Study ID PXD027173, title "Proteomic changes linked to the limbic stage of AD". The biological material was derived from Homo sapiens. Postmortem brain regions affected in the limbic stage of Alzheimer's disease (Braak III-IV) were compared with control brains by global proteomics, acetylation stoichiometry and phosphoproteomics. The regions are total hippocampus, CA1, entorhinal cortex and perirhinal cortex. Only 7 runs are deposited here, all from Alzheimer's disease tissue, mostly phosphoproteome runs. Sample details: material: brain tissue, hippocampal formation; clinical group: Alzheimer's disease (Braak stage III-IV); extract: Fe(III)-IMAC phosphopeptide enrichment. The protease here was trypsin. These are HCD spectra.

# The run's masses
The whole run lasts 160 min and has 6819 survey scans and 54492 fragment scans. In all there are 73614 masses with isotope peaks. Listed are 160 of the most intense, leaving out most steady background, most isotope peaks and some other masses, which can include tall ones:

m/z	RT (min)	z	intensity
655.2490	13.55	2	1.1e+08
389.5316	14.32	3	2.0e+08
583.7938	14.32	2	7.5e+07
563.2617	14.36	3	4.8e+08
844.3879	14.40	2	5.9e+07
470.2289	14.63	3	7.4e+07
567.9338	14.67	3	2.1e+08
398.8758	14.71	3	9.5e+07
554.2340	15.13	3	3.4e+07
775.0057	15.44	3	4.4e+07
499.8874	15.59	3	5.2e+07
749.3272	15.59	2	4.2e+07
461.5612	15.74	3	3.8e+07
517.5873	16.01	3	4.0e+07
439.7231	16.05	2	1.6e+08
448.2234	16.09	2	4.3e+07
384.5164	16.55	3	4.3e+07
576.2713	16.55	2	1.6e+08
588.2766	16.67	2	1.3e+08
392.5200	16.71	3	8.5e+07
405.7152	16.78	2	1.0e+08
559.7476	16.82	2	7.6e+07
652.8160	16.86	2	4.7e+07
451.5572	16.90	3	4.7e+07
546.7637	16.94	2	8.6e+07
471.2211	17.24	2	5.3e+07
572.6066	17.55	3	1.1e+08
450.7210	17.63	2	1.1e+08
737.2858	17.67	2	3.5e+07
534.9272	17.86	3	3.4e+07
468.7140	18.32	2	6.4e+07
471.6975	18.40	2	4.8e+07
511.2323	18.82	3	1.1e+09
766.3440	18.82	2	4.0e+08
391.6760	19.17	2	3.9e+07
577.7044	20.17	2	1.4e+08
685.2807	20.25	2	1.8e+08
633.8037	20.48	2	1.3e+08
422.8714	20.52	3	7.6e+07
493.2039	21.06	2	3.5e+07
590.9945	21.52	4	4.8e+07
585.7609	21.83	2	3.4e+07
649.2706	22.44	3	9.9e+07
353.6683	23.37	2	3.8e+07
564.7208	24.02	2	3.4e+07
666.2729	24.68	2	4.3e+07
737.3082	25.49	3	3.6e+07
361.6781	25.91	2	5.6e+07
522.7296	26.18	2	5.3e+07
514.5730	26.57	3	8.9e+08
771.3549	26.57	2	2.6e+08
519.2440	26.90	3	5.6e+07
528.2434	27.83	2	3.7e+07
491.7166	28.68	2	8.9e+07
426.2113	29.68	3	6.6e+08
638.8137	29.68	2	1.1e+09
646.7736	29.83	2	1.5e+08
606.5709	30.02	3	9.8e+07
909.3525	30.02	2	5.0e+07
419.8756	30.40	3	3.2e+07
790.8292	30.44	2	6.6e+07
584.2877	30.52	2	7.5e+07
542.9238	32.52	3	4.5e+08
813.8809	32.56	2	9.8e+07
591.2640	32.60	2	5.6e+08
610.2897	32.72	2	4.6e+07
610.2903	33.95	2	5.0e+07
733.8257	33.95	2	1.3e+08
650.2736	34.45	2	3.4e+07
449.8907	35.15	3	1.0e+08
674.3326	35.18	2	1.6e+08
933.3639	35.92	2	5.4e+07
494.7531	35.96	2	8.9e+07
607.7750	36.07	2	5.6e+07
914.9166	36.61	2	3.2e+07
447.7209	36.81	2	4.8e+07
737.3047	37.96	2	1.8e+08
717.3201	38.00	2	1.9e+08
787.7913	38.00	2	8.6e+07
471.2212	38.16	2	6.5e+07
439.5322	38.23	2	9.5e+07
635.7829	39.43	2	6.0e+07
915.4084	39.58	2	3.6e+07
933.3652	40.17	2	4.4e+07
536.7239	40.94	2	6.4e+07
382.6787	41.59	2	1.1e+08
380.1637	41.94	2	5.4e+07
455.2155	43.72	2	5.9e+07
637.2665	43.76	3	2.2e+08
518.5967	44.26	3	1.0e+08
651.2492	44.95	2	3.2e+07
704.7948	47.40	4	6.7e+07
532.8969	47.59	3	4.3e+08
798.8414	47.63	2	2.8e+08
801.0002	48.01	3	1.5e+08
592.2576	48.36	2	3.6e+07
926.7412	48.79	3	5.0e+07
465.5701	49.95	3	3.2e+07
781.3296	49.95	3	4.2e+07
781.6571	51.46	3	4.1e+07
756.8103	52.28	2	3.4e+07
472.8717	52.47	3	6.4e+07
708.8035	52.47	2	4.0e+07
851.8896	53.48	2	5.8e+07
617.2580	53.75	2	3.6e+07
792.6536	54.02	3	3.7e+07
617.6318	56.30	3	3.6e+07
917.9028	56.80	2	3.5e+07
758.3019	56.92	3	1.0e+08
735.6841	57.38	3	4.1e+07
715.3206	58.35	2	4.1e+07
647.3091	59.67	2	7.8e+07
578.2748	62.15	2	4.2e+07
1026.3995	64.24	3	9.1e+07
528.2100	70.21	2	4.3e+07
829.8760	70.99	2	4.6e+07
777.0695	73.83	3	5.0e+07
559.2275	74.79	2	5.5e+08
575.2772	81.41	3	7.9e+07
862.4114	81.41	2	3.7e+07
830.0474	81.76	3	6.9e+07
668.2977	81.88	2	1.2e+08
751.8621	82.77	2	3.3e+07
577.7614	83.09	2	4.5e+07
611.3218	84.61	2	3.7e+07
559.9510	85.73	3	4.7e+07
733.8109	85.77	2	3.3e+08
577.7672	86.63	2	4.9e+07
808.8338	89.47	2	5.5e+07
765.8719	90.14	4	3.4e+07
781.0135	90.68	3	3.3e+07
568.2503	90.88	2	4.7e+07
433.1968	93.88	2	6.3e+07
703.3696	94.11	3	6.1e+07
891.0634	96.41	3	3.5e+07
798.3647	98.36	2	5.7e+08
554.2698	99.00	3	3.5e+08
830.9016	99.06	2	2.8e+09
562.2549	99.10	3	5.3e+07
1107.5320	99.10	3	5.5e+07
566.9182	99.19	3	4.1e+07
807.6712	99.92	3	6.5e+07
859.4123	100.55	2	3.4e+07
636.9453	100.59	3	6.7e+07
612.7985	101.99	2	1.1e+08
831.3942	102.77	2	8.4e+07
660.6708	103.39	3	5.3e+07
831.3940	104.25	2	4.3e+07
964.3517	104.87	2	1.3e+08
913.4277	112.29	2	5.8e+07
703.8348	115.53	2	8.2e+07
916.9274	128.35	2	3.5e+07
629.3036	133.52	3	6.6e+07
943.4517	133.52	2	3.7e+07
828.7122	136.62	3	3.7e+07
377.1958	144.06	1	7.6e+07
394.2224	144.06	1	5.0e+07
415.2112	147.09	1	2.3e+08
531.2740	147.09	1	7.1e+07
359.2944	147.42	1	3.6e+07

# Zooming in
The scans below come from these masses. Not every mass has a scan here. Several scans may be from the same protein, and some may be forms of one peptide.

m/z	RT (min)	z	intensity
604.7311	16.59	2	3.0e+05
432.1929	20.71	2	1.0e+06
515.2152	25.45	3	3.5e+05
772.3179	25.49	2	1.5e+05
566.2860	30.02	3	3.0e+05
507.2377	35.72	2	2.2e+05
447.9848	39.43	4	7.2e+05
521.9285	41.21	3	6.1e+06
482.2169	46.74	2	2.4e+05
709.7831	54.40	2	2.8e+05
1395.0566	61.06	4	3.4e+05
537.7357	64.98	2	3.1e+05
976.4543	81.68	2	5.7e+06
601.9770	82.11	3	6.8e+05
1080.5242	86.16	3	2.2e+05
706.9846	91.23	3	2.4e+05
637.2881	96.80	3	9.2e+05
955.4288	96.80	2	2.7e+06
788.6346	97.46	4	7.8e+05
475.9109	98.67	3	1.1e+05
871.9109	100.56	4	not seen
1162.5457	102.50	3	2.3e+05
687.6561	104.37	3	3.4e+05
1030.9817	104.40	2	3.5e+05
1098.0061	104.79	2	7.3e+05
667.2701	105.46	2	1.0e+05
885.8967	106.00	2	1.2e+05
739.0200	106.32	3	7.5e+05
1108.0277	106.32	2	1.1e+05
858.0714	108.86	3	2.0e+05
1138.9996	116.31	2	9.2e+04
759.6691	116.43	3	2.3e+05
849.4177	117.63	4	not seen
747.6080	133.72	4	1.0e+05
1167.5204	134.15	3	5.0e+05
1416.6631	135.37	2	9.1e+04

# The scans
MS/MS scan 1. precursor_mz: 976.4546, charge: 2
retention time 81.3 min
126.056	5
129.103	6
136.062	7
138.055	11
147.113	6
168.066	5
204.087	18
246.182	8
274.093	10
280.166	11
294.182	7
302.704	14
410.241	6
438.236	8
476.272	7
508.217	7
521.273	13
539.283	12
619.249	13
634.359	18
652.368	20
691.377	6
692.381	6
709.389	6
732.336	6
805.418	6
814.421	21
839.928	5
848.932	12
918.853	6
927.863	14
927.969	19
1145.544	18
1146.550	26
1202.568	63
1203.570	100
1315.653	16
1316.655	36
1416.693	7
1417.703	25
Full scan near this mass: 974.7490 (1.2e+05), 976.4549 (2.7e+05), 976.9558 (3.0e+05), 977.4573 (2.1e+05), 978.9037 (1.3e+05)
Labelled peaks:
mz,ion
147.113,y1 +K
246.182,y2 +V
476.272,y4 +TE
1145.544,y11
1202.568,y12 +G
1315.653,y13 +I
1416.693,y14 +T
129.103,y1-H2O
438.236,b5-H3PO4
539.283,b6-H3PO4
619.249,b6-H2O
652.368,b7-H3PO4
732.336,b7-H2O
709.389,b8-H3PO4
Suggested sequence: TGS(+79.97)PLTIGPGNDQSATEVK
Confidence: moderate
Alternatives: T(+79.97)GSPLTIGPGNDQSATEVK, very weak
Source protein: SH3-containing GRB2-like protein 3-interacting protein 1 (SGIP1, Q9BQI5)

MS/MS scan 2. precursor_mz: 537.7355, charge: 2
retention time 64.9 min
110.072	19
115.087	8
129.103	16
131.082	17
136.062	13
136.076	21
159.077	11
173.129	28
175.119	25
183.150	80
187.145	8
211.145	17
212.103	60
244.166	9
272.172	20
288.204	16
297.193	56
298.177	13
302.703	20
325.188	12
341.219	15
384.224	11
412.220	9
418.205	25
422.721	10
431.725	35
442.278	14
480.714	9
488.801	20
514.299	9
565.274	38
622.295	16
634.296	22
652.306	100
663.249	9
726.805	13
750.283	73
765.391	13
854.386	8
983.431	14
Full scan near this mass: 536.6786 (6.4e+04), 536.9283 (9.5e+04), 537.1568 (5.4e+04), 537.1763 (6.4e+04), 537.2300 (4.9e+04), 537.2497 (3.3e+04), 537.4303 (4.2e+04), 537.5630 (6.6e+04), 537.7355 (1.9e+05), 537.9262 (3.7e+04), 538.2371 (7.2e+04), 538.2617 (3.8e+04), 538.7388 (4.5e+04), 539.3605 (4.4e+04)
Labelled peaks:
mz,ion
175.119,y1 +R
663.249,y5
750.283,y6 +S
480.714,y8++ +PI
212.103,b3 +GGP
325.188,b4 +I
412.220,b5 +S
418.205,y4-H3PO4
565.274,y5-H3PO4
652.306,y6-H3PO4
765.391,y7-H3PO4
431.725,y8-H3PO4++
297.193,a4
384.224,a5
183.150,PI-CO internal
211.145,PI internal
298.177,PIS internal
Suggested sequence: GGPISFS(+79.97)SSR
Confidence: very weak
Alternatives: GGPISFSSS(+79.97)R, very weak; GGPISFSS(+79.97)SR, very weak
Source protein: Isoform 2 of Myosin-10 (MYH10, P35580-2) (or a close relative)

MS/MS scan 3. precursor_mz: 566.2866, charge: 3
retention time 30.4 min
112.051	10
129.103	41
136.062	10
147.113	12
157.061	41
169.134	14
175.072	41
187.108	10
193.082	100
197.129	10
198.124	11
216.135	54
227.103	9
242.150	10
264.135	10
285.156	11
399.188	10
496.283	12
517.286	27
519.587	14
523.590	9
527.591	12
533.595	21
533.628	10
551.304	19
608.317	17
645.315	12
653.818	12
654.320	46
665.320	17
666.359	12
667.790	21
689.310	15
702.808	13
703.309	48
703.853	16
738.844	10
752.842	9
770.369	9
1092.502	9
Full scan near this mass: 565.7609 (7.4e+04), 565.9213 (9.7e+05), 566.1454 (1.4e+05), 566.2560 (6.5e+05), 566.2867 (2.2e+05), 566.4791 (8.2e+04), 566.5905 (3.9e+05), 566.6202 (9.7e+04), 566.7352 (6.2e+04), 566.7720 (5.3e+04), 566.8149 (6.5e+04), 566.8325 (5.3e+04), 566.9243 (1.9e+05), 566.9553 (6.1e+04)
Labelled peaks:
mz,ion
147.113,y1 +K
523.590,y13+++
608.317,b5
129.103,y1-H2O
496.283,y9-H3PO4++
227.103,b2-NH3
216.135,a2
533.628,prec-H3PO4+++
Suggested sequence: KDHNIPQES(+79.97)PKPVK
Confidence: weak
Source protein: Isoform 2 of Myosin-10 (MYH10, P35580-2) (or a close relative), if the peptide is right

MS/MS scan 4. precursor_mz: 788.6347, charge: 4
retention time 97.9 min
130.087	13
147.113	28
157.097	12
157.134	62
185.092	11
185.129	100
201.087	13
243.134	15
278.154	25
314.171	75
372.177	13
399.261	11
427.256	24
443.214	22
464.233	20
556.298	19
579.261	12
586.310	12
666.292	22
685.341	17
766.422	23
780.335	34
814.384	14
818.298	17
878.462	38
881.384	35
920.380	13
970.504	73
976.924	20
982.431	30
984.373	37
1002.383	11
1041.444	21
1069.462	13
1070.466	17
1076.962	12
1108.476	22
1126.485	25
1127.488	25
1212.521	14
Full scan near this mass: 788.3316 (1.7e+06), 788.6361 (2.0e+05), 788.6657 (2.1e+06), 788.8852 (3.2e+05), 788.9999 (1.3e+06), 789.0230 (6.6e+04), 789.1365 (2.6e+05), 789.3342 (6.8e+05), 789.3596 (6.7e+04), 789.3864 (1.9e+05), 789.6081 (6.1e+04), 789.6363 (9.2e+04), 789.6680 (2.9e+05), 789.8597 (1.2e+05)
Labelled peaks:
mz,ion
766.422,y8
878.462,y18++
970.504,y20++ +PS
818.298,b7
1002.383,b9 +PS
1212.521,b11 +PL
586.310,y12-NH3++
984.373,b9-H2O
Suggested sequence: TPS(+79.97)PPEEPSPLPSPTASPNHTLAPASPAPAR
Confidence: very weak
Alternatives: T(+79.97)PSPPEEPSPLPSPTASPNHTLAPASPAPAR, very weak
Source protein: Amphiphysin (AMPH, P49418), if the peptide is right

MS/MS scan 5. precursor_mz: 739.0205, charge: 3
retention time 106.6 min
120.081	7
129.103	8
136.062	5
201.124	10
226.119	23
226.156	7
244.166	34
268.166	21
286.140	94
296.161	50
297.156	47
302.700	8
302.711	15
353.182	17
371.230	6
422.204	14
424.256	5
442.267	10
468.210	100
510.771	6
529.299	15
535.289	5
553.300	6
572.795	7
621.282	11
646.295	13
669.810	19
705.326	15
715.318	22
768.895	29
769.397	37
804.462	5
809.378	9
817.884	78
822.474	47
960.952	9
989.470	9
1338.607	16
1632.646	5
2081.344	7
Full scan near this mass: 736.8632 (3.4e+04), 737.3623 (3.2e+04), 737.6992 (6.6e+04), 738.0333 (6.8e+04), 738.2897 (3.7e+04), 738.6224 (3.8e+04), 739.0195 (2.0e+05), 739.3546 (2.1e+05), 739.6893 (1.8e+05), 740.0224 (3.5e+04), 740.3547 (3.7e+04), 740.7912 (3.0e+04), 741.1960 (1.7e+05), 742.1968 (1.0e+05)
Labelled peaks:
mz,ion
244.166,y2 +PK
442.267,y4 +PT
529.299,y5 +S
822.474,y8 +PPV
989.470,y9 +S(+79.97)
621.282,y11++ +HD
1338.607,y12 +P
669.810,y12++
705.326,y13++ +A
817.884,y15++ +PQ
296.161,b3 +(-17.03)-QAL
353.182,b4 +G
468.210,b5 +D
129.103,y1-H2O
226.156,y2-H2O
424.256,y4-H2O
804.462,y8-H2O
768.895,y15-H3PO4++
809.378,y15-NH3++
268.166,a3
226.119,PQ internal
286.140,LGD internal
297.156,PQA internal
646.295,PQAPHD internal
769.397,y15-H3PO4++ isotope
Suggested sequence: (-17.03)-QALGDIPQAPHDS(+79.97)PPVSPTPK
Confidence: very strong
Source protein: Rho guanine nucleotide exchange factor 25 (ARHGEF25, Q86VW2)

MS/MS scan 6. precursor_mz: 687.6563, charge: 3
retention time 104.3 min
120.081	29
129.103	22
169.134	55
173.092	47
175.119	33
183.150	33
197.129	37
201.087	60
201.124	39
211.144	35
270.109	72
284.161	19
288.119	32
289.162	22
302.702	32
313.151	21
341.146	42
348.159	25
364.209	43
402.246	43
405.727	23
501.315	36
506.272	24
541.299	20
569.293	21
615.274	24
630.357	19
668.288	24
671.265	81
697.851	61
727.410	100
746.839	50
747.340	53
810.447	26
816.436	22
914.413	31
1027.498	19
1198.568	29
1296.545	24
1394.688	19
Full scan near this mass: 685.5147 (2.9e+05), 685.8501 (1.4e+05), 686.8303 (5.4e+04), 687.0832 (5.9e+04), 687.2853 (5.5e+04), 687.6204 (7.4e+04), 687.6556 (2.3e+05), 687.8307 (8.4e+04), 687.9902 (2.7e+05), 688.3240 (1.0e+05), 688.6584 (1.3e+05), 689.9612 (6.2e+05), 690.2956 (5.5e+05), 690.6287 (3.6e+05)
Labelled peaks:
mz,ion
175.119,y1 +R
289.162,y2 +N
402.246,y3 +L
501.315,y4 +V
630.357,y5 +E
727.410,y6 +P
364.209,y6++
1296.545,y11
746.839,y13++ +PV
201.087,b2 +AE
288.119,b3 +S
569.293,b6 +APL
810.447,y7-H3PO4
405.727,y7-H3PO4++
1198.568,y11-H3PO4
1394.688,y13-H3PO4
697.851,y13-H3PO4++
270.109,b3-H2O
341.146,b4-H2O
173.092,a2
541.299,a6
169.134,PV-CO internal
183.150,PL-CO internal
197.129,PV internal
211.144,PL internal
284.161,PVS internal
747.340,y13++ isotope
Suggested sequence: AESAPLPVSADDT(+79.97)PEVLNR
Confidence: very strong
Source protein: Phosphatidate cytidylyltransferase 2 (CDS2, O95674)

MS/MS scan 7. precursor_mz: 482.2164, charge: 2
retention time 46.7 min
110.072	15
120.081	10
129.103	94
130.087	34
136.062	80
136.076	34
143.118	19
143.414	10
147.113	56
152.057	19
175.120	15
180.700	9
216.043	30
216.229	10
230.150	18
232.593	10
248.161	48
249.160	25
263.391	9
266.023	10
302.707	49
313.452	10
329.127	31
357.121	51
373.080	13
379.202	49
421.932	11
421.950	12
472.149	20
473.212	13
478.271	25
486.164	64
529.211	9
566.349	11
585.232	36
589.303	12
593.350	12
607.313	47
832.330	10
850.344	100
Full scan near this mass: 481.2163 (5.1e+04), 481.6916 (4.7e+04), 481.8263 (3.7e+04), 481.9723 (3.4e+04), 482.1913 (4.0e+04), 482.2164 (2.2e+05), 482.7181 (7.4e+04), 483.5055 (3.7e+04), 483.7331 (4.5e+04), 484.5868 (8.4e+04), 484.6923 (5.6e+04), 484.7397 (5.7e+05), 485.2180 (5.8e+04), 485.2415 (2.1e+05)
Labelled peaks:
mz,ion
147.113,y1 +K
248.161,y2 +T
379.202,y3 +M
478.271,y4 +V
607.313,y5 +E
850.344,y6 +Y(+79.97)
357.121,b2 +LY(+79.97)
486.164,b3 +E
585.232,b4 +V
129.103,y1-H2O
130.087,y1-NH3
230.150,y2-H2O
589.303,y5-H2O
832.330,y6-H2O
329.127,a2
473.212,prec-H2O++
373.080,Y(+79.97)E internal
472.149,Y(+79.97)EV internal
136.076,imm Y
216.043,imm Y(ph)
Suggested sequence: LY(+79.97)EVMTK
Confidence: very strong
Source protein: Amphiphysin (AMPH, P49418)

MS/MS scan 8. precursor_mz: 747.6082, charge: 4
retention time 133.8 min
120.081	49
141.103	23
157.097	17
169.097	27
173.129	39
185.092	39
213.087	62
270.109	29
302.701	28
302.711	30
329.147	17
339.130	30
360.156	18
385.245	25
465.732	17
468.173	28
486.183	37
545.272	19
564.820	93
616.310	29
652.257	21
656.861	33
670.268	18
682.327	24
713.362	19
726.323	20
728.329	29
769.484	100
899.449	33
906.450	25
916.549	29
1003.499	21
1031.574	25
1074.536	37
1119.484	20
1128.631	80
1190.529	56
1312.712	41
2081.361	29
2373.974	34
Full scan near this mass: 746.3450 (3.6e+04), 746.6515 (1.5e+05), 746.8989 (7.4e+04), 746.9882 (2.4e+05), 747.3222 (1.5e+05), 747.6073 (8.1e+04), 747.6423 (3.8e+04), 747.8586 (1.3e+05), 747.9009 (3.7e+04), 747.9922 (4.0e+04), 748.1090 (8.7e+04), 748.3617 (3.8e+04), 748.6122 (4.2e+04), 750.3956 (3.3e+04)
Labelled peaks:
mz,ion
769.484,y7
385.245,y7++
916.549,y8 +F
1031.574,y9 +D
1128.631,y10 +P
564.820,y10++
1312.712,y12 +PS
656.861,y12++
899.449,y17++
169.097,b2 +AP
1119.484,b12
1190.529,b13 +A
616.310,b7-H3PO4
713.362,b8-H3PO4
141.103,a2
157.097,PS-CO internal
185.092,PS internal
213.087,PD internal
270.109,PDG internal
360.156,PDF internal
486.183,PDGSE internal
120.081,imm F
Suggested sequence: APPPPSS(+79.97)PPPGGAPDGSEPSPDFPALLVEK
Confidence: moderate
Alternatives: APPPPS(+79.97)SPPPGGAPDGSEPSPDFPALLVEK, very weak
Source protein: Phosphatidylinositol 3-kinase regulatory subunit beta (PIK3R2, O00459)

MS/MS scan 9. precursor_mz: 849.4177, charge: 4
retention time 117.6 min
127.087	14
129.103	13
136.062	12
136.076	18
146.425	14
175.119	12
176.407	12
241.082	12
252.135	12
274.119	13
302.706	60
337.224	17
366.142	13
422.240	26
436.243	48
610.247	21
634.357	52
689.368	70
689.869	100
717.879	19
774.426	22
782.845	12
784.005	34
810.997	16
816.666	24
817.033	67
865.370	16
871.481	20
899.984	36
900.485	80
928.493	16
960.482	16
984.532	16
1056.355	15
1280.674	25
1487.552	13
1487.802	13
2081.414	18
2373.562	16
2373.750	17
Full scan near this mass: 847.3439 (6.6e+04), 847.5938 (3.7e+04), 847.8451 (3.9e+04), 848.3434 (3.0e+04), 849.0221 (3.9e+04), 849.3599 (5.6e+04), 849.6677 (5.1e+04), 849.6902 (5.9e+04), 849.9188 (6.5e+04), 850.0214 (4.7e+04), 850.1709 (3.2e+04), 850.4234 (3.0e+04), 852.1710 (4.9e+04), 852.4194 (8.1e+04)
Labelled peaks:
mz,ion
175.119,y1 +R
774.426,y8
871.481,y9 +P
436.243,y9++
928.493,y10 +G
1280.674,y14
689.368,y15++ +P
717.879,y16++ +G
899.984,y20++
366.142,b3 +VVS(+79.97)
634.357,b7-H3PO4
960.482,b10-H3PO4
252.135,PGP internal
422.240,PGPLG internal
610.247,PDNPAD internal
689.869,y15++ isotope
Suggested sequence: VVS(+79.97)PPATPDNPADSPAPGPLGPPGPTGPPGPPGPPR
Confidence: moderate
Alternatives: VVSPPAT(+79.97)PDNPADSPAPGPLGPPGPTGPPGPPGPPR, very weak
Source protein: SH3-containing GRB2-like protein 3-interacting protein 1 (SGIP1, Q9BQI5)

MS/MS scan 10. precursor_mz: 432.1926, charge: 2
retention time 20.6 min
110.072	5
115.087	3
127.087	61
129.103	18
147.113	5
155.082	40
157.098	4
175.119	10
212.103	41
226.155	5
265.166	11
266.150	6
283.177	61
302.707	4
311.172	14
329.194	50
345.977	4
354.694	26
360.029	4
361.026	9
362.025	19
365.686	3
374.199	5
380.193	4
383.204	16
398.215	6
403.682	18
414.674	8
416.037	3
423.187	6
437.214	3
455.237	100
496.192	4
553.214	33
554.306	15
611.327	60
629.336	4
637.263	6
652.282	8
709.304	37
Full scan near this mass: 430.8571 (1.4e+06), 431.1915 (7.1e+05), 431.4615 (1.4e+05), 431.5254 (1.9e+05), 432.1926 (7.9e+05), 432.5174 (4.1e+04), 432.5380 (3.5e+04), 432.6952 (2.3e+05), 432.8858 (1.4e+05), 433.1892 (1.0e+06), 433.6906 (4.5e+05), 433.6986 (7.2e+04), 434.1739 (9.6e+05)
Labelled peaks:
mz,ion
175.119,y1 +R
329.194,y3 +PG
496.192,y4 +S(+79.97)
553.214,y5 +G
652.282,y6 +V
709.304,y7 +G
403.682,y8++ +P
155.082,b2 +GP
212.103,b3 +G
311.172,b4 +V
398.215,y4-H3PO4
455.237,y5-H3PO4
554.306,y6-H3PO4
611.327,y7-H3PO4
354.694,y8-H3PO4++
437.214,b6-H3PO4
127.087,a2
283.177,a4
383.204,prec-H3PO4++
423.187,prec-H2O++
129.103,GV-CO internal
157.098,GV internal
Suggested sequence: GPGVGS(+79.97)PGR
Confidence: very strong
Source protein: Rho guanine nucleotide exchange factor 25 (ARHGEF25, Q86VW2)

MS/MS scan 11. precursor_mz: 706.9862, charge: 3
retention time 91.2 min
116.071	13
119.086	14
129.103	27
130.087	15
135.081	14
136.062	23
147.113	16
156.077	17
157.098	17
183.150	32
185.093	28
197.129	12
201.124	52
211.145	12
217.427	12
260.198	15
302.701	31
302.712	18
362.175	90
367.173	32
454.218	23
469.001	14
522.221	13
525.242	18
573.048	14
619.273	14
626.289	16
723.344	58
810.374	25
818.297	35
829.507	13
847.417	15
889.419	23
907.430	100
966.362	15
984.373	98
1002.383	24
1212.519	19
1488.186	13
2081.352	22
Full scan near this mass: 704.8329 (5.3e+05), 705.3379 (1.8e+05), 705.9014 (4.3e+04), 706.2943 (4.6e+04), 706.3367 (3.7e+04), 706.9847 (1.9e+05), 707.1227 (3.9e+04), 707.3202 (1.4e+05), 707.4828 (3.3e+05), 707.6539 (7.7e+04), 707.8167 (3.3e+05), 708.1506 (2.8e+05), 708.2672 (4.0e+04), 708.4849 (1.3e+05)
Labelled peaks:
mz,ion
156.077,y1 +H
367.173,y3 +PN
525.242,y5 +AS
626.289,y6 +T
723.344,y7 +P
362.175,y7++
810.374,y8 +S
907.430,y9 +P
454.218,y9++
818.297,b7
1002.383,b9 +PS
1212.519,b11 +PL
889.419,y9-H2O
984.373,b9-H2O
157.098,PS-CO internal
183.150,PL-CO internal
185.093,PS internal
211.145,PL internal
Suggested sequence: T(+79.97)PSPPEEPSPLPSPTASPNH
Confidence: weak
Alternatives: TPS(+79.97)PPEEPSPLPSPTASPNH, weak
Source protein: Amphiphysin (AMPH, P49418)

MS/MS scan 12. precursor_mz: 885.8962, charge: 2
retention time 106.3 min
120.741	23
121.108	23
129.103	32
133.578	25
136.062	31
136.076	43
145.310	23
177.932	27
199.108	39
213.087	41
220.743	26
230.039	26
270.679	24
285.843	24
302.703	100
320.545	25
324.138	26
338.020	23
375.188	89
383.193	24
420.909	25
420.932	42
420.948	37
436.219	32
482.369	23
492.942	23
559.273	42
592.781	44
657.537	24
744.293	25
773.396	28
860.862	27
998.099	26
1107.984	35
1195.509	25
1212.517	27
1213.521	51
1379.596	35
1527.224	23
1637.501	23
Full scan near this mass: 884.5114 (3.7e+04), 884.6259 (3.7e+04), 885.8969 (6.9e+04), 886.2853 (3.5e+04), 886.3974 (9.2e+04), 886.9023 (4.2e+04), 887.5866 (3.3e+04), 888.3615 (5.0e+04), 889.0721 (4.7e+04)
Labelled peaks:
mz,ion
375.188,y4
559.273,y6 +PS
199.108,b2 +TP
383.193,b4 +SP
1212.517,b11
Suggested sequence: TPSPPEEPS(+79.97)PLPSPTAS
Confidence: moderate
Source protein: Amphiphysin (AMPH, P49418), if the peptide is right

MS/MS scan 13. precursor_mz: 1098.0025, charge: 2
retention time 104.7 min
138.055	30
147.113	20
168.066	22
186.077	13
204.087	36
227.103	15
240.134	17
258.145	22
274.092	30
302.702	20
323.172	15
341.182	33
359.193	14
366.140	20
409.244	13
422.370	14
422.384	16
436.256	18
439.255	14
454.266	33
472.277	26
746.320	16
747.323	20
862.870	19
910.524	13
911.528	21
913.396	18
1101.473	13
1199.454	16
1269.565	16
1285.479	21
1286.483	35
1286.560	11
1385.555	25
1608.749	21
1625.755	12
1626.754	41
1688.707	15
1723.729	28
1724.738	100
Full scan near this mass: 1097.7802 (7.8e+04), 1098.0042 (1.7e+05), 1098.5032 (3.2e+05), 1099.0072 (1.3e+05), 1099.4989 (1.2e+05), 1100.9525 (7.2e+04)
Labelled peaks:
mz,ion
147.113,y1 +K
746.320,y6
1285.479,y11
1723.729,y15
258.145,b3 +LGS
472.277,b5 +LT
910.524,b9
1625.755,y15-H3PO4
240.134,b3-H2O
454.266,b5-H2O
359.193,GSLT internal
439.255,PEIV internal
Suggested sequence: LGSLTPEIVSTPSS(+79.97)PEEEDK
Confidence: weak
Alternatives: LGSLTPEIVST(+79.97)PSSPEEEDK, very weak; LGSLTPEIVSTPS(+79.97)SPEEEDK, very weak; LGSLTPEIVS(+79.97)TPSSPEEEDK, very weak
Source protein: UBX domain-containing protein 2B (UBXN2B, Q14CS0)

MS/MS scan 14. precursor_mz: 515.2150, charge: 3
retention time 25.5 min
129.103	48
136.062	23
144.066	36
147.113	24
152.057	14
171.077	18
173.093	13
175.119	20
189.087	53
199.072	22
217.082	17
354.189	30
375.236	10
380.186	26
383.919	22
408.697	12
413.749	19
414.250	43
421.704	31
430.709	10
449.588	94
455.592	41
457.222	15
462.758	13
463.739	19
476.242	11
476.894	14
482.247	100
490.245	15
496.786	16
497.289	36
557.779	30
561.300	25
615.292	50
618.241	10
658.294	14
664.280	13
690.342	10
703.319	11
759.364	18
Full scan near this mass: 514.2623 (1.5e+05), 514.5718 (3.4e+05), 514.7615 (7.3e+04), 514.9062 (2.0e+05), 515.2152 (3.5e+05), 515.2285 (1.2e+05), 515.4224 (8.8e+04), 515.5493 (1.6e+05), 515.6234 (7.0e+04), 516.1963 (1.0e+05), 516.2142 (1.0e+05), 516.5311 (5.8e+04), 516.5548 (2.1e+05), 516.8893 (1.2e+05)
Labelled peaks:
mz,ion
147.113,y1 +K
664.280,y12++
217.082,b2 +DT
129.103,y1-H2O
463.739,y9-H3PO4++
557.779,y11-H3PO4++
615.292,y12-H3PO4++
199.072,b2-H2O
189.087,a2
Suggested sequence: DTDSTGS(+79.97)PDRDGIK
Confidence: strong
Source protein: a variant or close relative of SH3-containing GRB2-like protein 3-interacting protein 1 (SGIP1, Q9BQI5)

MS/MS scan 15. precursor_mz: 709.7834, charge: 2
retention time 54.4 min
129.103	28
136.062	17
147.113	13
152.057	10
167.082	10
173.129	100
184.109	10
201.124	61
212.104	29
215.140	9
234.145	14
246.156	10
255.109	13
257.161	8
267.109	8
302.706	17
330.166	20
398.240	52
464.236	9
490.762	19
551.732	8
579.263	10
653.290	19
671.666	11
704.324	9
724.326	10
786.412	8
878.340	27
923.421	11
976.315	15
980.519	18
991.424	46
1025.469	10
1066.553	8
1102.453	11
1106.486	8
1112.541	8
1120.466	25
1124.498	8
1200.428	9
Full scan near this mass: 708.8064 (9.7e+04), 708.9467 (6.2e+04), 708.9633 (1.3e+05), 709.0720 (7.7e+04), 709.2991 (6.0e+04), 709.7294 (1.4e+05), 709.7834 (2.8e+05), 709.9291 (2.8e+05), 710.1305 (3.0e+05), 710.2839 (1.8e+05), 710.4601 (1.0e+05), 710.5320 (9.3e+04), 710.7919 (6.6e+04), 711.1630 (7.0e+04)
Labelled peaks:
mz,ion
147.113,y1 +K
234.145,y2 +S
464.236,y4 +TE
579.263,y5 +D
976.315,y8 +S(+79.97)DD
201.124,b2 +SL
330.166,b3 +E
129.103,y1-H2O
878.340,y8-H3PO4
991.424,y9-H3PO4
1120.466,y10-H3PO4
1200.428,y10-H2O
173.129,a2
Suggested sequence: SLELS(+79.97)DDDTESK
Confidence: very strong
Source protein: Isoform 2 of Myosin-10 (MYH10, P35580-2) (or a close relative)

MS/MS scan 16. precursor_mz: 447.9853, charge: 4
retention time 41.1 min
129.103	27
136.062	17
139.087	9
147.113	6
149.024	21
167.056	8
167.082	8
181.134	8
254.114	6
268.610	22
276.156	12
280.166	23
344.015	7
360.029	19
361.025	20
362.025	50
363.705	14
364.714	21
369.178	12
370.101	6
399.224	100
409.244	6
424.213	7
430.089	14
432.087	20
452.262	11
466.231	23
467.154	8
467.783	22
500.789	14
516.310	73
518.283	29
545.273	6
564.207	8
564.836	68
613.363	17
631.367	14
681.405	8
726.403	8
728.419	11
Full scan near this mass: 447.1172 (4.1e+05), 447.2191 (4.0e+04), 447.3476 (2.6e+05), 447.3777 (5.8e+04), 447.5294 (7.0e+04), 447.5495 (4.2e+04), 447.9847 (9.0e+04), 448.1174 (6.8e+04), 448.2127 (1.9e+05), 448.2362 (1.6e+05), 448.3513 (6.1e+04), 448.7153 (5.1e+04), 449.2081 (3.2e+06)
Labelled peaks:
mz,ion
147.113,y1 +K
681.405,y6
467.783,y8++ +PR
516.310,y9++ +P
564.836,y10++ +P
613.363,y11++ +P
409.244,y11+++
370.101,b3 +STT(+79.97)
467.154,b4 +P
564.207,b5 +P
129.103,y1-H2O
369.178,b4-H3PO4
466.231,b5-H3PO4
Suggested sequence: STT(+79.97)PPPPPPRPPSRPK
Confidence: weak
Alternatives: S(+79.97)TTPPPPPPRPPSRPK, very weak; ST(+79.97)TPPPPPPRPPSRPK, very weak
Source protein: SH3-containing GRB2-like protein 3-interacting protein 1 (SGIP1, Q9BQI5)

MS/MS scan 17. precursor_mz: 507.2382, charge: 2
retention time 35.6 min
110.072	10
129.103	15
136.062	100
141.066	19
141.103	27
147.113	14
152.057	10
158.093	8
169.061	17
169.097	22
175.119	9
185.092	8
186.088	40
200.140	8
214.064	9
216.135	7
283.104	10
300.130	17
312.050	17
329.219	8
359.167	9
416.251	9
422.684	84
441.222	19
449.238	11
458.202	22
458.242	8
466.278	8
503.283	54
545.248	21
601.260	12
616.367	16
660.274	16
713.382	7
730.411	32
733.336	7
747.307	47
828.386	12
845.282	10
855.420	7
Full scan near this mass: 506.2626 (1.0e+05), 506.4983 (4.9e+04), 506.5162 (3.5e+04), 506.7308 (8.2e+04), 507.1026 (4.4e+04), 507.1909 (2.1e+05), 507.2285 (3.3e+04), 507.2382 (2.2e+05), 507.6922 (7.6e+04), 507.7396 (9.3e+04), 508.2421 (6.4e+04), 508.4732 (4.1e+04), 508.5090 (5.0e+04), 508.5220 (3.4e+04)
Labelled peaks:
mz,ion
147.113,y1 +K
601.260,y5
828.386,y7 +NL
186.088,b2 +AN
300.130,b3 +N
129.103,y1-H2O
216.135,y2-H3PO4
329.219,y3-H3PO4
416.251,y4-H3PO4
503.283,y5-H3PO4
616.367,y6-H3PO4
730.411,y7-H3PO4
169.061,b2-NH3
283.104,b3-NH3
158.093,a2
Suggested sequence: ANNLSSLS(+79.97)K
Confidence: strong
Source protein: Vesicle-trafficking protein SEC22b (SEC22B, O75396)

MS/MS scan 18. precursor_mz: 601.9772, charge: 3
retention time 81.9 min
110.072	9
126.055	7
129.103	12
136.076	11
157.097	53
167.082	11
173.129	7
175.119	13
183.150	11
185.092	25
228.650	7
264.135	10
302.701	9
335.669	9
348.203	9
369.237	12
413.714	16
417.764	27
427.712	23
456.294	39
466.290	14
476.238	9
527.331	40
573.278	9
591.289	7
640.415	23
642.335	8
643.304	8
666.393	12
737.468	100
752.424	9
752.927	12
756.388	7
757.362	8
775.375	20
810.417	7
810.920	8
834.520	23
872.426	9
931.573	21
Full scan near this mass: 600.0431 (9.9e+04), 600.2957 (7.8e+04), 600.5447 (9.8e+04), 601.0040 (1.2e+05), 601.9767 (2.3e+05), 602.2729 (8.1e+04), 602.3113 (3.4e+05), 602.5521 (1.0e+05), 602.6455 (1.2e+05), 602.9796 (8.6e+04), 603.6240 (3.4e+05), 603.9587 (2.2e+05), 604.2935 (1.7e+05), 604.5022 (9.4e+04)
Labelled peaks:
mz,ion
175.119,y1 +R
456.294,y4 +PLA
228.650,y4++
527.331,y5 +A
640.415,y6 +I
737.468,y7 +P
369.237,y7++
834.520,y8 +P
417.764,y8++
931.573,y9 +P
466.290,y9++
810.417,y15++
185.092,b2 +SP
167.082,b2-H2O
264.135,b3-H2O
775.375,b8-H3PO4
872.426,b9-H3PO4
157.097,a2
348.203,PIH internal
110.072,imm H
810.920,y15++ isotope
Suggested sequence: SPPIHSSS(+79.97)PPPIAPLAR
Confidence: weak
Alternatives: SPPIHS(+79.97)SSPPPIAPLAR, very weak; SPPIHSS(+79.97)SPPPIAPLAR, very weak
Source protein: SH3-containing GRB2-like protein 3-interacting protein 1 (SGIP1, Q9BQI5)

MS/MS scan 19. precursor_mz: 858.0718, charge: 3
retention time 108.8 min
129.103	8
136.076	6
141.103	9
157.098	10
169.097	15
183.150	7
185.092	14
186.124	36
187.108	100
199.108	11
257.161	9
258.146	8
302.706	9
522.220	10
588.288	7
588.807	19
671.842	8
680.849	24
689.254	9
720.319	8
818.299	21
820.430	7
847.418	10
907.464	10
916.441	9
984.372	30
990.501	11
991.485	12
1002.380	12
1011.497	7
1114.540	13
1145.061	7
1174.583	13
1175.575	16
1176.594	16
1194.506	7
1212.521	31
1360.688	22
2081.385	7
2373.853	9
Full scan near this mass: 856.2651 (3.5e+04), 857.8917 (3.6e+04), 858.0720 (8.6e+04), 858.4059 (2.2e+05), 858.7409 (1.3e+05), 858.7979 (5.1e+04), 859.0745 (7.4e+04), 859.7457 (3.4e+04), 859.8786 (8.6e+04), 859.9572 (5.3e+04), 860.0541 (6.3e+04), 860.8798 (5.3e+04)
Labelled peaks:
mz,ion
187.108,y2 +PA
258.146,y3 +A
820.430,y8
907.464,y9 +S
1176.594,y12 +PTA
588.807,y12++
1360.688,y14 +PS
680.849,y14++
199.108,b2 +TP
689.254,b6
818.299,b7 +E
1002.380,b9 +PS
1212.521,b11 +PL
169.097,y2-H2O
671.842,y14-H2O++
720.319,b7-H3PO4
984.372,b9-H2O
1114.540,b11-H3PO4
1194.506,b11-H2O
157.098,PS-CO internal
185.092,PS internal
Suggested sequence: TPS(+79.97)PPEEPSPLPSPTASPNHTLAPA
Confidence: strong
Source protein: Amphiphysin (AMPH, P49418)

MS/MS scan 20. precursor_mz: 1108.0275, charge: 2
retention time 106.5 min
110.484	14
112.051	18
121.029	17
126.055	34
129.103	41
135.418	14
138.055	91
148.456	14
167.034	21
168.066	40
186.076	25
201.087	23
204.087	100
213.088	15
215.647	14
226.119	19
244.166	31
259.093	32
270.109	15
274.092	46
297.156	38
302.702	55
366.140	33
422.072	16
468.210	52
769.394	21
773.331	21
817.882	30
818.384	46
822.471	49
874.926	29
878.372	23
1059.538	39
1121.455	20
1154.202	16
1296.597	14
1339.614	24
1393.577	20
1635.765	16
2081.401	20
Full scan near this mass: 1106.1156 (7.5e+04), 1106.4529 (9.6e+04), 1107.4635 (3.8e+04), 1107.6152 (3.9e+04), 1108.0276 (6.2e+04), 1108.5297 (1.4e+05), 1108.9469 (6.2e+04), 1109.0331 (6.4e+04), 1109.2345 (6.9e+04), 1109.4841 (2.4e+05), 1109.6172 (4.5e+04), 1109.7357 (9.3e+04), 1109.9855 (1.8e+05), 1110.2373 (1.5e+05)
The same neutral mass as scan 5, at another charge and at about the same time. The peaks in common include scan 5's b5, y2, y8 and y15++.
Labelled peaks:
mz,ion
244.166,y2 +PK
822.471,y8
817.882,y15++
468.210,b5
1393.577,b13
129.103,y1-H2O
818.384,y15++ isotope
Suggested sequence: (-17.03)-QALGDIPQAPHDS(+79.97)PPVSPTPK
Confidence: weak
Source protein: Rho guanine nucleotide exchange factor 25 (ARHGEF25, Q86VW2), if the peptide is right

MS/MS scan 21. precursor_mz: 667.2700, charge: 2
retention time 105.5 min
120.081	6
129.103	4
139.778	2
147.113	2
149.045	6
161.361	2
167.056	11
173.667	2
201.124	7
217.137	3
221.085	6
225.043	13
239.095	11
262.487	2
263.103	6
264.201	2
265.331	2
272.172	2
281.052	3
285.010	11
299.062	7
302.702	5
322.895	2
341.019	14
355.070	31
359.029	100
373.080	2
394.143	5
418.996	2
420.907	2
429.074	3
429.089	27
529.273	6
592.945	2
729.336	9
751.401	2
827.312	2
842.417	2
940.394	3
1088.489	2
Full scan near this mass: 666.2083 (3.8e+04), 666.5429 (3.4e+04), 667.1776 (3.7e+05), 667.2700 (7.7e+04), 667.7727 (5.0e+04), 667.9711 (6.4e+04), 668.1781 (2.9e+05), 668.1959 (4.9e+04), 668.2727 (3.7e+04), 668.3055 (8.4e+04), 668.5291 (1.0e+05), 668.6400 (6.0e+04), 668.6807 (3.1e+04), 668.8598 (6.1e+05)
Labelled peaks:
mz,ion
529.273,y5
827.312,y7 +MS(+79.97)
940.394,y8 +L
263.103,b2 +FD
394.143,b3 +M
729.336,y7-H3PO4
842.417,y8-H3PO4
1088.489,y10-H3PO4
120.081,imm F
Suggested sequence: FDMLMS(+79.97)PEGAR
Confidence: strong
Source protein: Leucine-rich repeat-containing protein 20 (LRRC20, Q8TCA0)

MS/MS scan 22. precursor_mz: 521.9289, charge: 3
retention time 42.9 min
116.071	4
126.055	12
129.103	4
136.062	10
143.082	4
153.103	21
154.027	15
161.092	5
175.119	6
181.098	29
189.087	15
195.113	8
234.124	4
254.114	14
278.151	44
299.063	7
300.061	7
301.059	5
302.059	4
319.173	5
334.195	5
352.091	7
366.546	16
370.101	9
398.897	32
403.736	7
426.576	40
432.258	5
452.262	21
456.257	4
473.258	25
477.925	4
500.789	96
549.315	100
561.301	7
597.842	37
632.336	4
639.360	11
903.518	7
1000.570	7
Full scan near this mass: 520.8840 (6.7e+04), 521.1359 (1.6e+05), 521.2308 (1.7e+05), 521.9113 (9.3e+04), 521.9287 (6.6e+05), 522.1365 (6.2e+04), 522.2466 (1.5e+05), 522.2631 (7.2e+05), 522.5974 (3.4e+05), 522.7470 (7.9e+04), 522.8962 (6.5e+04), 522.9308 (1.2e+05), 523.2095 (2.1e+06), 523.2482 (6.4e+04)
Labelled peaks:
mz,ion
175.119,y1 +R
456.257,y4 +PPS
403.736,y7++ +PPR
903.518,y8 +P
452.262,y8++
1000.570,y9 +P
500.789,y9++
549.315,y10++ +P
597.842,y11++ +P
398.897,y11+++
189.087,b2 +ST
370.101,b3 +T(+79.97)
639.360,y12-H3PO4++
352.091,b3-H2O
161.092,a2
195.113,PP internal
Suggested sequence: STT(+79.97)PPPPPPRPPSR
Confidence: very strong
Source protein: SH3-containing GRB2-like protein 3-interacting protein 1 (SGIP1, Q9BQI5)

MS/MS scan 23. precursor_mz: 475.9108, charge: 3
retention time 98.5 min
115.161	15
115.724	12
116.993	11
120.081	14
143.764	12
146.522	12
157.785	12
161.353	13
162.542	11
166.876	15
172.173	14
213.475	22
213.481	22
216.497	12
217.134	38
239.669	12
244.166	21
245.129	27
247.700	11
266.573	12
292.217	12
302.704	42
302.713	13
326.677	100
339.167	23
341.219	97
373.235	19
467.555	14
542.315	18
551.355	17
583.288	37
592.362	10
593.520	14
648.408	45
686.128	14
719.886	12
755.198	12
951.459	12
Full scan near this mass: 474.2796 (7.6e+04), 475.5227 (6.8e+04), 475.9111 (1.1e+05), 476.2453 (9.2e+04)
Labelled peaks:
mz,ion
244.166,y2 +PK
341.219,y3 +P
551.355,y5 +PL
648.408,y6 +P
373.235,y7++ +P
245.129,b2 +PF
542.315,y11-H3PO4++
583.288,b6-H3PO4
217.134,a2
120.081,imm F
Suggested sequence: PFPTGT(+79.97)PPPLPPK
Confidence: moderate
Alternatives: PFPT(+79.97)GTPPPLPPK, very weak
Source protein: SH3-containing GRB2-like protein 3-interacting protein 1 (SGIP1, Q9BQI5)

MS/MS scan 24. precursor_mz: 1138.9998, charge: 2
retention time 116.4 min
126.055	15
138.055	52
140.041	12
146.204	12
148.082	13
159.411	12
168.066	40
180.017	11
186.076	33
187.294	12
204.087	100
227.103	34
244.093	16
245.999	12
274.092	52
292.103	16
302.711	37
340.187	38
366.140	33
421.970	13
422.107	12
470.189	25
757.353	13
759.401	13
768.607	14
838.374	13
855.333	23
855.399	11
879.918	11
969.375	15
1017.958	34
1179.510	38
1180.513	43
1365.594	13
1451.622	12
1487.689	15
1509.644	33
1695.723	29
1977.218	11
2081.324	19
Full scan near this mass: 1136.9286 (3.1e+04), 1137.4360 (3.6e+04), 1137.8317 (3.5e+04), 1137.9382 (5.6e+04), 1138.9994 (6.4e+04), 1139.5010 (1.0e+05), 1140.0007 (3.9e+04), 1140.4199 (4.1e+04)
Labelled peaks:
mz,ion
855.333,y7
969.375,y8 +N
1179.510,y10 +PI
1451.622,y13 +SGQ
244.093,b2 +DQ
470.189,b4 +PE
757.353,y7-H3PO4
1180.513,y10 isotope
Suggested sequence: DQPEIWGSGQPINPSMES(+79.97)PK
Confidence: strong
Source protein: SH3-containing GRB2-like protein 3-interacting protein 1 (SGIP1, Q9BQI5)

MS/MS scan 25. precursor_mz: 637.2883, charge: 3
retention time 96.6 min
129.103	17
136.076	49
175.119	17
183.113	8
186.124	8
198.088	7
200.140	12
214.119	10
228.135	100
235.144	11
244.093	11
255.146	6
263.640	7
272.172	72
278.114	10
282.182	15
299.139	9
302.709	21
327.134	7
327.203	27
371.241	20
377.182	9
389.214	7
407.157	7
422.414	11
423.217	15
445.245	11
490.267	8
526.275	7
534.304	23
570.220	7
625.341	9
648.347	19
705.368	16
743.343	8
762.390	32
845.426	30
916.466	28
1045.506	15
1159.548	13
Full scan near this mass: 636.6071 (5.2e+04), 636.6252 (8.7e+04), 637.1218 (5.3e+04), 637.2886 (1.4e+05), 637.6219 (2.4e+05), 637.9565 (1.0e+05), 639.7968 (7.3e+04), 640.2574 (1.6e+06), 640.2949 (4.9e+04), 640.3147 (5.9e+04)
Labelled peaks:
mz,ion
175.119,y1 +R
272.172,y2 +P
371.241,y3 +V
186.124,y3++
534.304,y4 +Y
648.347,y5 +N
705.368,y6 +G
762.390,y7 +G
228.135,b2 +IN
327.203,b3 +V
490.267,b4 +Y
255.146,y2-NH3
845.426,y8-H3PO4
423.217,y8-H3PO4++
916.466,y9-H3PO4
1045.506,y10-H3PO4
1159.548,y11-H3PO4
743.343,y13-H3PO4++
200.140,a2
214.119,NV internal
244.093,NE internal
278.114,YN internal
299.139,YY-CO internal
327.134,YY internal
377.182,NVY internal
407.157,YNE internal
570.220,YYNE internal
136.076,imm Y
Suggested sequence: INVYYNEAT(+79.97)GGNYVPR
Confidence: very strong
Source protein: Tubulin beta-4A chain (TUBB4A, P04350)

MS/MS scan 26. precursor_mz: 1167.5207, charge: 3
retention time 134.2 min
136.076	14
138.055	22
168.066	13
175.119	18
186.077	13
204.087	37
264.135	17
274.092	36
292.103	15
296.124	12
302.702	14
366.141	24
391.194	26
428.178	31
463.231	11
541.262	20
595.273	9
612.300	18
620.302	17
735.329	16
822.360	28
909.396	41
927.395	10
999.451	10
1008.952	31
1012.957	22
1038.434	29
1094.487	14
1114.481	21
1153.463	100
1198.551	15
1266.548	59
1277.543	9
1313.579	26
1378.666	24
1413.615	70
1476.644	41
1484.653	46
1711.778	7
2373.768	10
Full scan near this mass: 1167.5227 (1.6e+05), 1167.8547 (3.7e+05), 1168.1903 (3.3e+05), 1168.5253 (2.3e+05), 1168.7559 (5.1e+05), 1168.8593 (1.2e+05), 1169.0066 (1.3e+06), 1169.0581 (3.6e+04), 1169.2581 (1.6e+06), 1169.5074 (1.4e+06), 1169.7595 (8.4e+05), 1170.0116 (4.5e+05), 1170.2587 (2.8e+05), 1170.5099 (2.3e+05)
Labelled peaks:
mz,ion
175.119,y1 +R
391.194,y3 +SE
620.302,y5 +TQ
735.329,y6 +D
822.360,y7 +S
909.396,y8 +S
1038.434,y9 +E
1153.463,y10 +D
1266.548,y11 +I
1413.615,y12 +F
1484.653,y13 +A
1711.778,y15 +NL
1012.957,y18++ +PSE
1094.487,y19++ +Y
927.395,b9
1198.551,b12 +SAL
1313.579,b13 +D
1476.644,b14 +Y
463.231,b5-H3PO4
1378.666,b14-H3PO4
428.178,PSEN internal
541.262,PSENL internal
612.300,PSENLA internal
136.076,imm Y
Suggested sequence: AQPPS(+79.97)PPTASALDYPSENLAFIDESSDTQSER
Confidence: strong
Alternatives: AQPPSPPT(+79.97)ASALDYPSENLAFIDESSDTQSER, very weak
Source protein: Potassium channel subfamily K member 4 (KCNK4, Q9NYG8)

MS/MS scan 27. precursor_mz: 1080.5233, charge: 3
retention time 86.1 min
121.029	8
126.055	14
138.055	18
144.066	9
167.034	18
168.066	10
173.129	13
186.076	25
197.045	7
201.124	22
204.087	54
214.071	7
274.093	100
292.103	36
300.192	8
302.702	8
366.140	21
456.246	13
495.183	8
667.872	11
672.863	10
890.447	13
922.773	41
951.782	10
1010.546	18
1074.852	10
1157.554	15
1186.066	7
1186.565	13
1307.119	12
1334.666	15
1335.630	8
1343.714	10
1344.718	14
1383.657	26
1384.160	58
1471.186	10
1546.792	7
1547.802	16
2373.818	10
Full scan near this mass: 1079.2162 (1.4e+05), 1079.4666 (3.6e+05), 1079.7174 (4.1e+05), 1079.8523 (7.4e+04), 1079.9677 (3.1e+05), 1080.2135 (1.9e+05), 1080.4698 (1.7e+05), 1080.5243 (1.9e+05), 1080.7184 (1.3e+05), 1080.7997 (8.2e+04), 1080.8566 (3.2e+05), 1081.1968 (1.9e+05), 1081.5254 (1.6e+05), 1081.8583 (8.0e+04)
Labelled peaks:
mz,ion
1010.546,y9
667.872,y12++ +PAR
1157.554,y23++
1186.066,y24++ +G
1383.657,y29++
201.124,b2 +TV
300.192,b3 +V
1334.666,y29-H3PO4++
456.246,b5-H2O
173.129,a2
1074.852,prec-NH3+++
1186.565,y24++ isotope
1384.160,y29++ isotope
Suggested sequence: TVVSSPGPGSGPGPGTTSGASS(+79.97)PARPATPLVPC(+57.02)R
Confidence: very weak
Alternatives: TVVSSPGPGSGPGPGTTSGAS(+79.97)SPARPATPLVPC(+57.02)R, very weak; TVVSSPGPGSGPGPGTTS(+79.97)GASSPARPATPLVPC(+57.02)R, very weak
Source protein: SH3-containing GRB2-like protein 3-interacting protein 1 (SGIP1, Q9BQI5), if the peptide is right

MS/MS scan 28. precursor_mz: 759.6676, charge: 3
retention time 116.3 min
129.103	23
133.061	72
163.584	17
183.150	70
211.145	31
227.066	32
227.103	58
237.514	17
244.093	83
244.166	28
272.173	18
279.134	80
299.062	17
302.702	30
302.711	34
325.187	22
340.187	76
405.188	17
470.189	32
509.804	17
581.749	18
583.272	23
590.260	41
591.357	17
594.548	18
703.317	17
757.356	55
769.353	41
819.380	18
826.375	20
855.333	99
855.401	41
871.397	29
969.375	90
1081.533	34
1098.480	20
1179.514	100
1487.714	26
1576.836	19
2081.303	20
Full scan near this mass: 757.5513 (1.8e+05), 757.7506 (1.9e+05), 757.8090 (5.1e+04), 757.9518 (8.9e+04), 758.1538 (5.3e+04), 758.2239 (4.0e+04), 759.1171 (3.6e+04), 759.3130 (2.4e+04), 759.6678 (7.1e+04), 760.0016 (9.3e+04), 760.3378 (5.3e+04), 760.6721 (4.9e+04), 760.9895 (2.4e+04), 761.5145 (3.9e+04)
The same neutral mass as scan 24, at another charge and at about the same time. Shared peaks include scan 24's b2, b4, y7, y8 and y10.
Labelled peaks:
mz,ion
244.166,y2 +PK
855.333,y7
969.375,y8 +N
1179.514,y10 +PI
590.260,y10++
244.093,b2 +DQ
470.189,b4 +PE
583.272,b5 +I
769.353,b6 +W
826.375,b7 +G
1098.480,b10 +SGQ
129.103,y1-H2O
757.356,y7-H3PO4
871.397,y8-H3PO4
1081.533,y10-H3PO4
581.749,y10-NH3++
227.066,b2-NH3
183.150,PI-CO internal
211.145,PI internal
227.103,PE internal
325.187,PIN internal
340.187,PEI internal
Suggested sequence: DQPEIWGSGQPINPSMES(+79.97)PK
Confidence: strong
Source protein: SH3-containing GRB2-like protein 3-interacting protein 1 (SGIP1, Q9BQI5)

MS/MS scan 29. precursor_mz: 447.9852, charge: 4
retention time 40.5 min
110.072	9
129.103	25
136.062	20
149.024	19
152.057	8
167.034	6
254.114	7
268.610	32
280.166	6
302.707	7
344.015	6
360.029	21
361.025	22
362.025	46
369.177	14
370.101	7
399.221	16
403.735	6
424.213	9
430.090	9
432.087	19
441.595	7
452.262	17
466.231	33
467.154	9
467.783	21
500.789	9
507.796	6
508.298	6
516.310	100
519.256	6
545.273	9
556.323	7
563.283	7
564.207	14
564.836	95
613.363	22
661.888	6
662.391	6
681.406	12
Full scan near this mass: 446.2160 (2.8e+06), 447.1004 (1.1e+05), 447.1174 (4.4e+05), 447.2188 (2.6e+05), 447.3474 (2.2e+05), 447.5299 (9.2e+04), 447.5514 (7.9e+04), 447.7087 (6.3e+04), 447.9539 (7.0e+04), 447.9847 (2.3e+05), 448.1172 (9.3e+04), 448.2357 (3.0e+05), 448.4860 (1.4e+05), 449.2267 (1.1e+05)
Labelled peaks:
mz,ion
681.406,y6
467.783,y8++ +PR
516.310,y9++ +P
564.836,y10++ +P
613.363,y11++ +P
661.888,y12++ +P
441.595,y12+++
370.101,b3 +STT(+79.97)
467.154,b4 +P
564.207,b5 +P
129.103,y1-H2O
507.796,y9-NH3++
556.323,y10-NH3++
369.177,b4-H3PO4
466.231,b5-H3PO4
563.283,b6-H3PO4
508.298,y9-NH3++ isotope
662.391,y12++ isotope
Suggested sequence: STT(+79.97)PPPPPPRPPSRPK
Confidence: weak
Alternatives: S(+79.97)TTPPPPPPRPPSRPK, very weak; ST(+79.97)TPPPPPPRPPSRPK, very weak
Source protein: SH3-containing GRB2-like protein 3-interacting protein 1 (SGIP1, Q9BQI5)

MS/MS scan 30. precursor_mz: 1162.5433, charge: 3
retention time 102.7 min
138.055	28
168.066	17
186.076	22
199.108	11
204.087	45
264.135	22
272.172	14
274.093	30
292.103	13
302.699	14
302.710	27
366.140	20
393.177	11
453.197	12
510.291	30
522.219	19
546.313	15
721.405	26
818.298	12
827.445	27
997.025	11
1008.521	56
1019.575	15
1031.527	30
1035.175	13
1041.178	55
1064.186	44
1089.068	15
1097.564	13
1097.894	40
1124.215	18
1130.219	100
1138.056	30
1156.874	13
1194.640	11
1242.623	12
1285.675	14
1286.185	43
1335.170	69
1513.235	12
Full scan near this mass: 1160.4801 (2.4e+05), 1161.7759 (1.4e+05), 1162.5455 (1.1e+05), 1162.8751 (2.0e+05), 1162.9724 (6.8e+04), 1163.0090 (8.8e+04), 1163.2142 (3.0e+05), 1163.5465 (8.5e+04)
Labelled peaks:
mz,ion
272.172,y2 +PR
1019.575,y10
510.291,y10++
721.405,y14++
827.445,y16++ +PN(+0.98)
1097.564,y22++
199.108,b2 +TP
818.298,b7
997.025,y20-NH3++
1089.068,y22-NH3++
1285.675,y26-H3PO4++
1156.874,prec-NH3+++
Suggested sequence: TPS(+79.97)PPEEPS(+79.97)PLPSPTASPN(+0.98)HTLAPASPAPARPR
Confidence: weak
Source protein: Amphiphysin (AMPH, P49418), if the peptide is right

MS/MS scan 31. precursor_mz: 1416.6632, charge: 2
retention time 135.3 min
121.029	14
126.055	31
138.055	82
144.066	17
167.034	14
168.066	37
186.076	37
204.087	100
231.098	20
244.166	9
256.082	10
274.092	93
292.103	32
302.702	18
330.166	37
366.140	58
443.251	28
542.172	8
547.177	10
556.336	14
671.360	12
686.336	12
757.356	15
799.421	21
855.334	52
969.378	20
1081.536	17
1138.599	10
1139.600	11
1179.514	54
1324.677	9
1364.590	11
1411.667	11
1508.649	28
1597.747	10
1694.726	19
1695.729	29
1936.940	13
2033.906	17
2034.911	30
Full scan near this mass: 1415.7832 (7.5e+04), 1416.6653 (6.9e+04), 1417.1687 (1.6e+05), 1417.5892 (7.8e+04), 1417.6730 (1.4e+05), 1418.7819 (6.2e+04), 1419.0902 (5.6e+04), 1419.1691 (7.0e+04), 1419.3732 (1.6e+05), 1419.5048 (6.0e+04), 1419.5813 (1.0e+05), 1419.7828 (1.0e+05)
Against scan 24, this peptide measures about 555.33 Da heavier. Shared peaks include that scan's y7, y8 and y10. Shifted by that mass: scan 24's b2 to 799.421 (b7 here).
Labelled peaks:
mz,ion
244.166,y2 +PK
855.334,y7
969.378,y8 +N
1179.514,y10 +PI
1364.590,y12 +GQ
1508.649,y14 +GS
1694.726,y15 +W
2033.906,y18 +PEI
231.098,b2 +TE
330.166,b3 +V
443.251,b4 +L
556.336,b5 +L
671.360,b6 +D
799.421,b7 +Q
1138.599,b10 +PEI
1324.677,b11 +W
757.356,y7-H3PO4
1081.536,y10-H3PO4
1139.600,b10 isotope
1695.729,y15 isotope
2034.911,y18 isotope
Suggested sequence: TEVLLDQPEIWGSGQPINPS(+79.97)MESPK
Confidence: moderate
Alternatives: TEVLLDQPEIWGSGQPINPSMES(+79.97)PK, very weak
Source protein: SH3-containing GRB2-like protein 3-interacting protein 1 (SGIP1, Q9BQI5)

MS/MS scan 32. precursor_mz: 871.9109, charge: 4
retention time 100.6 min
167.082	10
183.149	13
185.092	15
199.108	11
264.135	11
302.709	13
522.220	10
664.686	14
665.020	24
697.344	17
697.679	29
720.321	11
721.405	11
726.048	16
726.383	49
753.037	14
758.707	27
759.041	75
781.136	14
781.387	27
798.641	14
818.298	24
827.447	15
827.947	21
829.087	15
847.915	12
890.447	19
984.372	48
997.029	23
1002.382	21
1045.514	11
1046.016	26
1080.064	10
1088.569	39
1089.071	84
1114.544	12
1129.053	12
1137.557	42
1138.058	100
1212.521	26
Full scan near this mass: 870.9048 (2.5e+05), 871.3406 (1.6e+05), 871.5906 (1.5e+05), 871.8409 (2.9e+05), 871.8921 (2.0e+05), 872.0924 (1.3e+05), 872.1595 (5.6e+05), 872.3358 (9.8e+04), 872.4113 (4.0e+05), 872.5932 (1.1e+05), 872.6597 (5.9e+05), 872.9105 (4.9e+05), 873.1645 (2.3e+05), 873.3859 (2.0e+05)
Labelled peaks:
mz,ion
721.405,y14++
199.108,b2 +TP
818.298,b7
1002.382,b9 +PS
1212.521,b11 +PL
720.321,b7-H3PO4
984.372,b9-H2O
1114.544,b11-H3PO4
Suggested sequence: TPS(+79.97)PPEEPSPLPSPTAS(+79.97)PNHTLAPASPAPARPR
Confidence: very weak
Alternatives: TPS(+79.97)PPEEPSPLPS(+79.97)PTASPNHTLAPASPAPARPR, very weak
Source protein: Amphiphysin (AMPH, P49418), if the peptide is right

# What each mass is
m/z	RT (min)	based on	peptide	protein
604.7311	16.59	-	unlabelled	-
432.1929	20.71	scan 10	GPGVGS(+79.97)PGR	ARHGEF25
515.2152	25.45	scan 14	DTDSTGS(+79.97)PDRDGIK	a variant or close relative of SGIP1
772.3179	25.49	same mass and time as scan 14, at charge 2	DTDSTGS(+79.97)PDRDGIK	a variant or close relative of SGIP1
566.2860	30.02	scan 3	KDHNIPQES(+79.97)PKPVK (uncertain)	MYH10 (or a close relative), if the peptide is right
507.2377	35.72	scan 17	ANNLSSLS(+79.97)K	SEC22B
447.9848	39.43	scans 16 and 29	STT(+79.97)PPPPPPRPPSRPK (site uncertain)	SGIP1
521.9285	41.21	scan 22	STT(+79.97)PPPPPPRPPSR	SGIP1
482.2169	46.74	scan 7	LY(+79.97)EVMTK	AMPH
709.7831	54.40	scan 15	SLELS(+79.97)DDDTESK	MYH10 (or a close relative)
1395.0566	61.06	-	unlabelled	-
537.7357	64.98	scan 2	GGPISFS(+79.97)SSR (site uncertain)	MYH10 (or a close relative)
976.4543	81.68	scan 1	TGS(+79.97)PLTIGPGNDQSATEVK (site uncertain)	SGIP1
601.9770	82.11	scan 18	SPPIHSSS(+79.97)PPPIAPLAR (site uncertain)	SGIP1
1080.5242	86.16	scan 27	TVVSSPGPGSGPGPGTTSGASS(+79.97)PARPATPLVPC(+57.02)R (only a guess)	SGIP1, if the peptide is right
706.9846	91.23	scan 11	T(+79.97)PSPPEEPSPLPSPTASPNH (site uncertain)	AMPH
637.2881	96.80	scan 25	INVYYNEAT(+79.97)GGNYVPR	TUBB4A
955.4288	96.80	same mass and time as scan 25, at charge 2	INVYYNEAT(+79.97)GGNYVPR	TUBB4A
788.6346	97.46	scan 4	TPS(+79.97)PPEEPSPLPSPTASPNHTLAPASPAPAR (only a guess)	AMPH, if the peptide is right
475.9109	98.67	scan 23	PFPTGT(+79.97)PPPLPPK (site uncertain)	SGIP1
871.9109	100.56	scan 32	TPS(+79.97)PPEEPSPLPSPTAS(+79.97)PNHTLAPASPAPARPR (only a guess)	AMPH, if the peptide is right
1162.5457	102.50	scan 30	TPS(+79.97)PPEEPS(+79.97)PLPSPTASPN(+0.98)HTLAPASPAPARPR (uncertain)	AMPH, if the peptide is right
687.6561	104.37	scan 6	AESAPLPVSADDT(+79.97)PEVLNR	CDS2
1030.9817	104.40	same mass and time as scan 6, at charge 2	AESAPLPVSADDT(+79.97)PEVLNR	CDS2
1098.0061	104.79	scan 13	LGSLTPEIVSTPSS(+79.97)PEEEDK (site uncertain)	UBXN2B
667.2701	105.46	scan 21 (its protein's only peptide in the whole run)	FDMLMS(+79.97)PEGAR	LRRC20 (rests on one peptide)
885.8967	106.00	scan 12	TPSPPEEPS(+79.97)PLPSPTAS (uncertain)	AMPH, if the peptide is right
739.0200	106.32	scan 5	(-17.03)-QALGDIPQAPHDS(+79.97)PPVSPTPK	ARHGEF25
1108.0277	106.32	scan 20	(-17.03)-QALGDIPQAPHDS(+79.97)PPVSPTPK (uncertain)	ARHGEF25, if the peptide is right
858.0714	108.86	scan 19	TPS(+79.97)PPEEPSPLPSPTASPNHTLAPA	AMPH
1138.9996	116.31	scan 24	DQPEIWGSGQPINPSMES(+79.97)PK	SGIP1
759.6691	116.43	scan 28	DQPEIWGSGQPINPSMES(+79.97)PK	SGIP1
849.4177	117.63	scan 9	VVS(+79.97)PPATPDNPADSPAPGPLGPPGPTGPPGPPGPPR (site uncertain)	SGIP1
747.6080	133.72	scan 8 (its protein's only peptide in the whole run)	APPPPSS(+79.97)PPPGGAPDGSEPSPDFPALLVEK (site uncertain)	PIK3R2 (rests on one peptide)
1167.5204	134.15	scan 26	AQPPS(+79.97)PPTASALDYPSENLAFIDESSDTQSER (site uncertain)	KCNK4
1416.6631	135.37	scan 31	TEVLLDQPEIWGSGQPINPS(+79.97)MESPK (site uncertain)	SGIP1

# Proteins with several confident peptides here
- Scans 1, 9, 14, 16, 18, 22, 23, 24, 28, 29 and 31: 9 peptides of SH3-containing GRB2-like protein 3-interacting protein 1 (SGIP1, Q9BQI5) or of its close relatives. Scan 27 may belong here too.
- Scans 2 and 15: 2 peptides of Isoform 2 of Myosin-10 (MYH10, P35580-2). These scans cover residues 1947-1956 and 1968-1979 of its 1992 residues. Each could also come from a close relative. Scan 3 may belong here too.
- Scans 5 and 10: 2 peptides of Rho guanine nucleotide exchange factor 25 (ARHGEF25, Q86VW2). These scans cover residues 496-504 and 544-564 of its 580 residues. Scan 20 may belong here too.
- Scans 7, 11 and 19: 3 peptides of Amphiphysin (AMPH, P49418). These scans cover residues 227-233 and 260-284 of its 695 residues. Scans 4, 12, 30 and 32 may belong here too.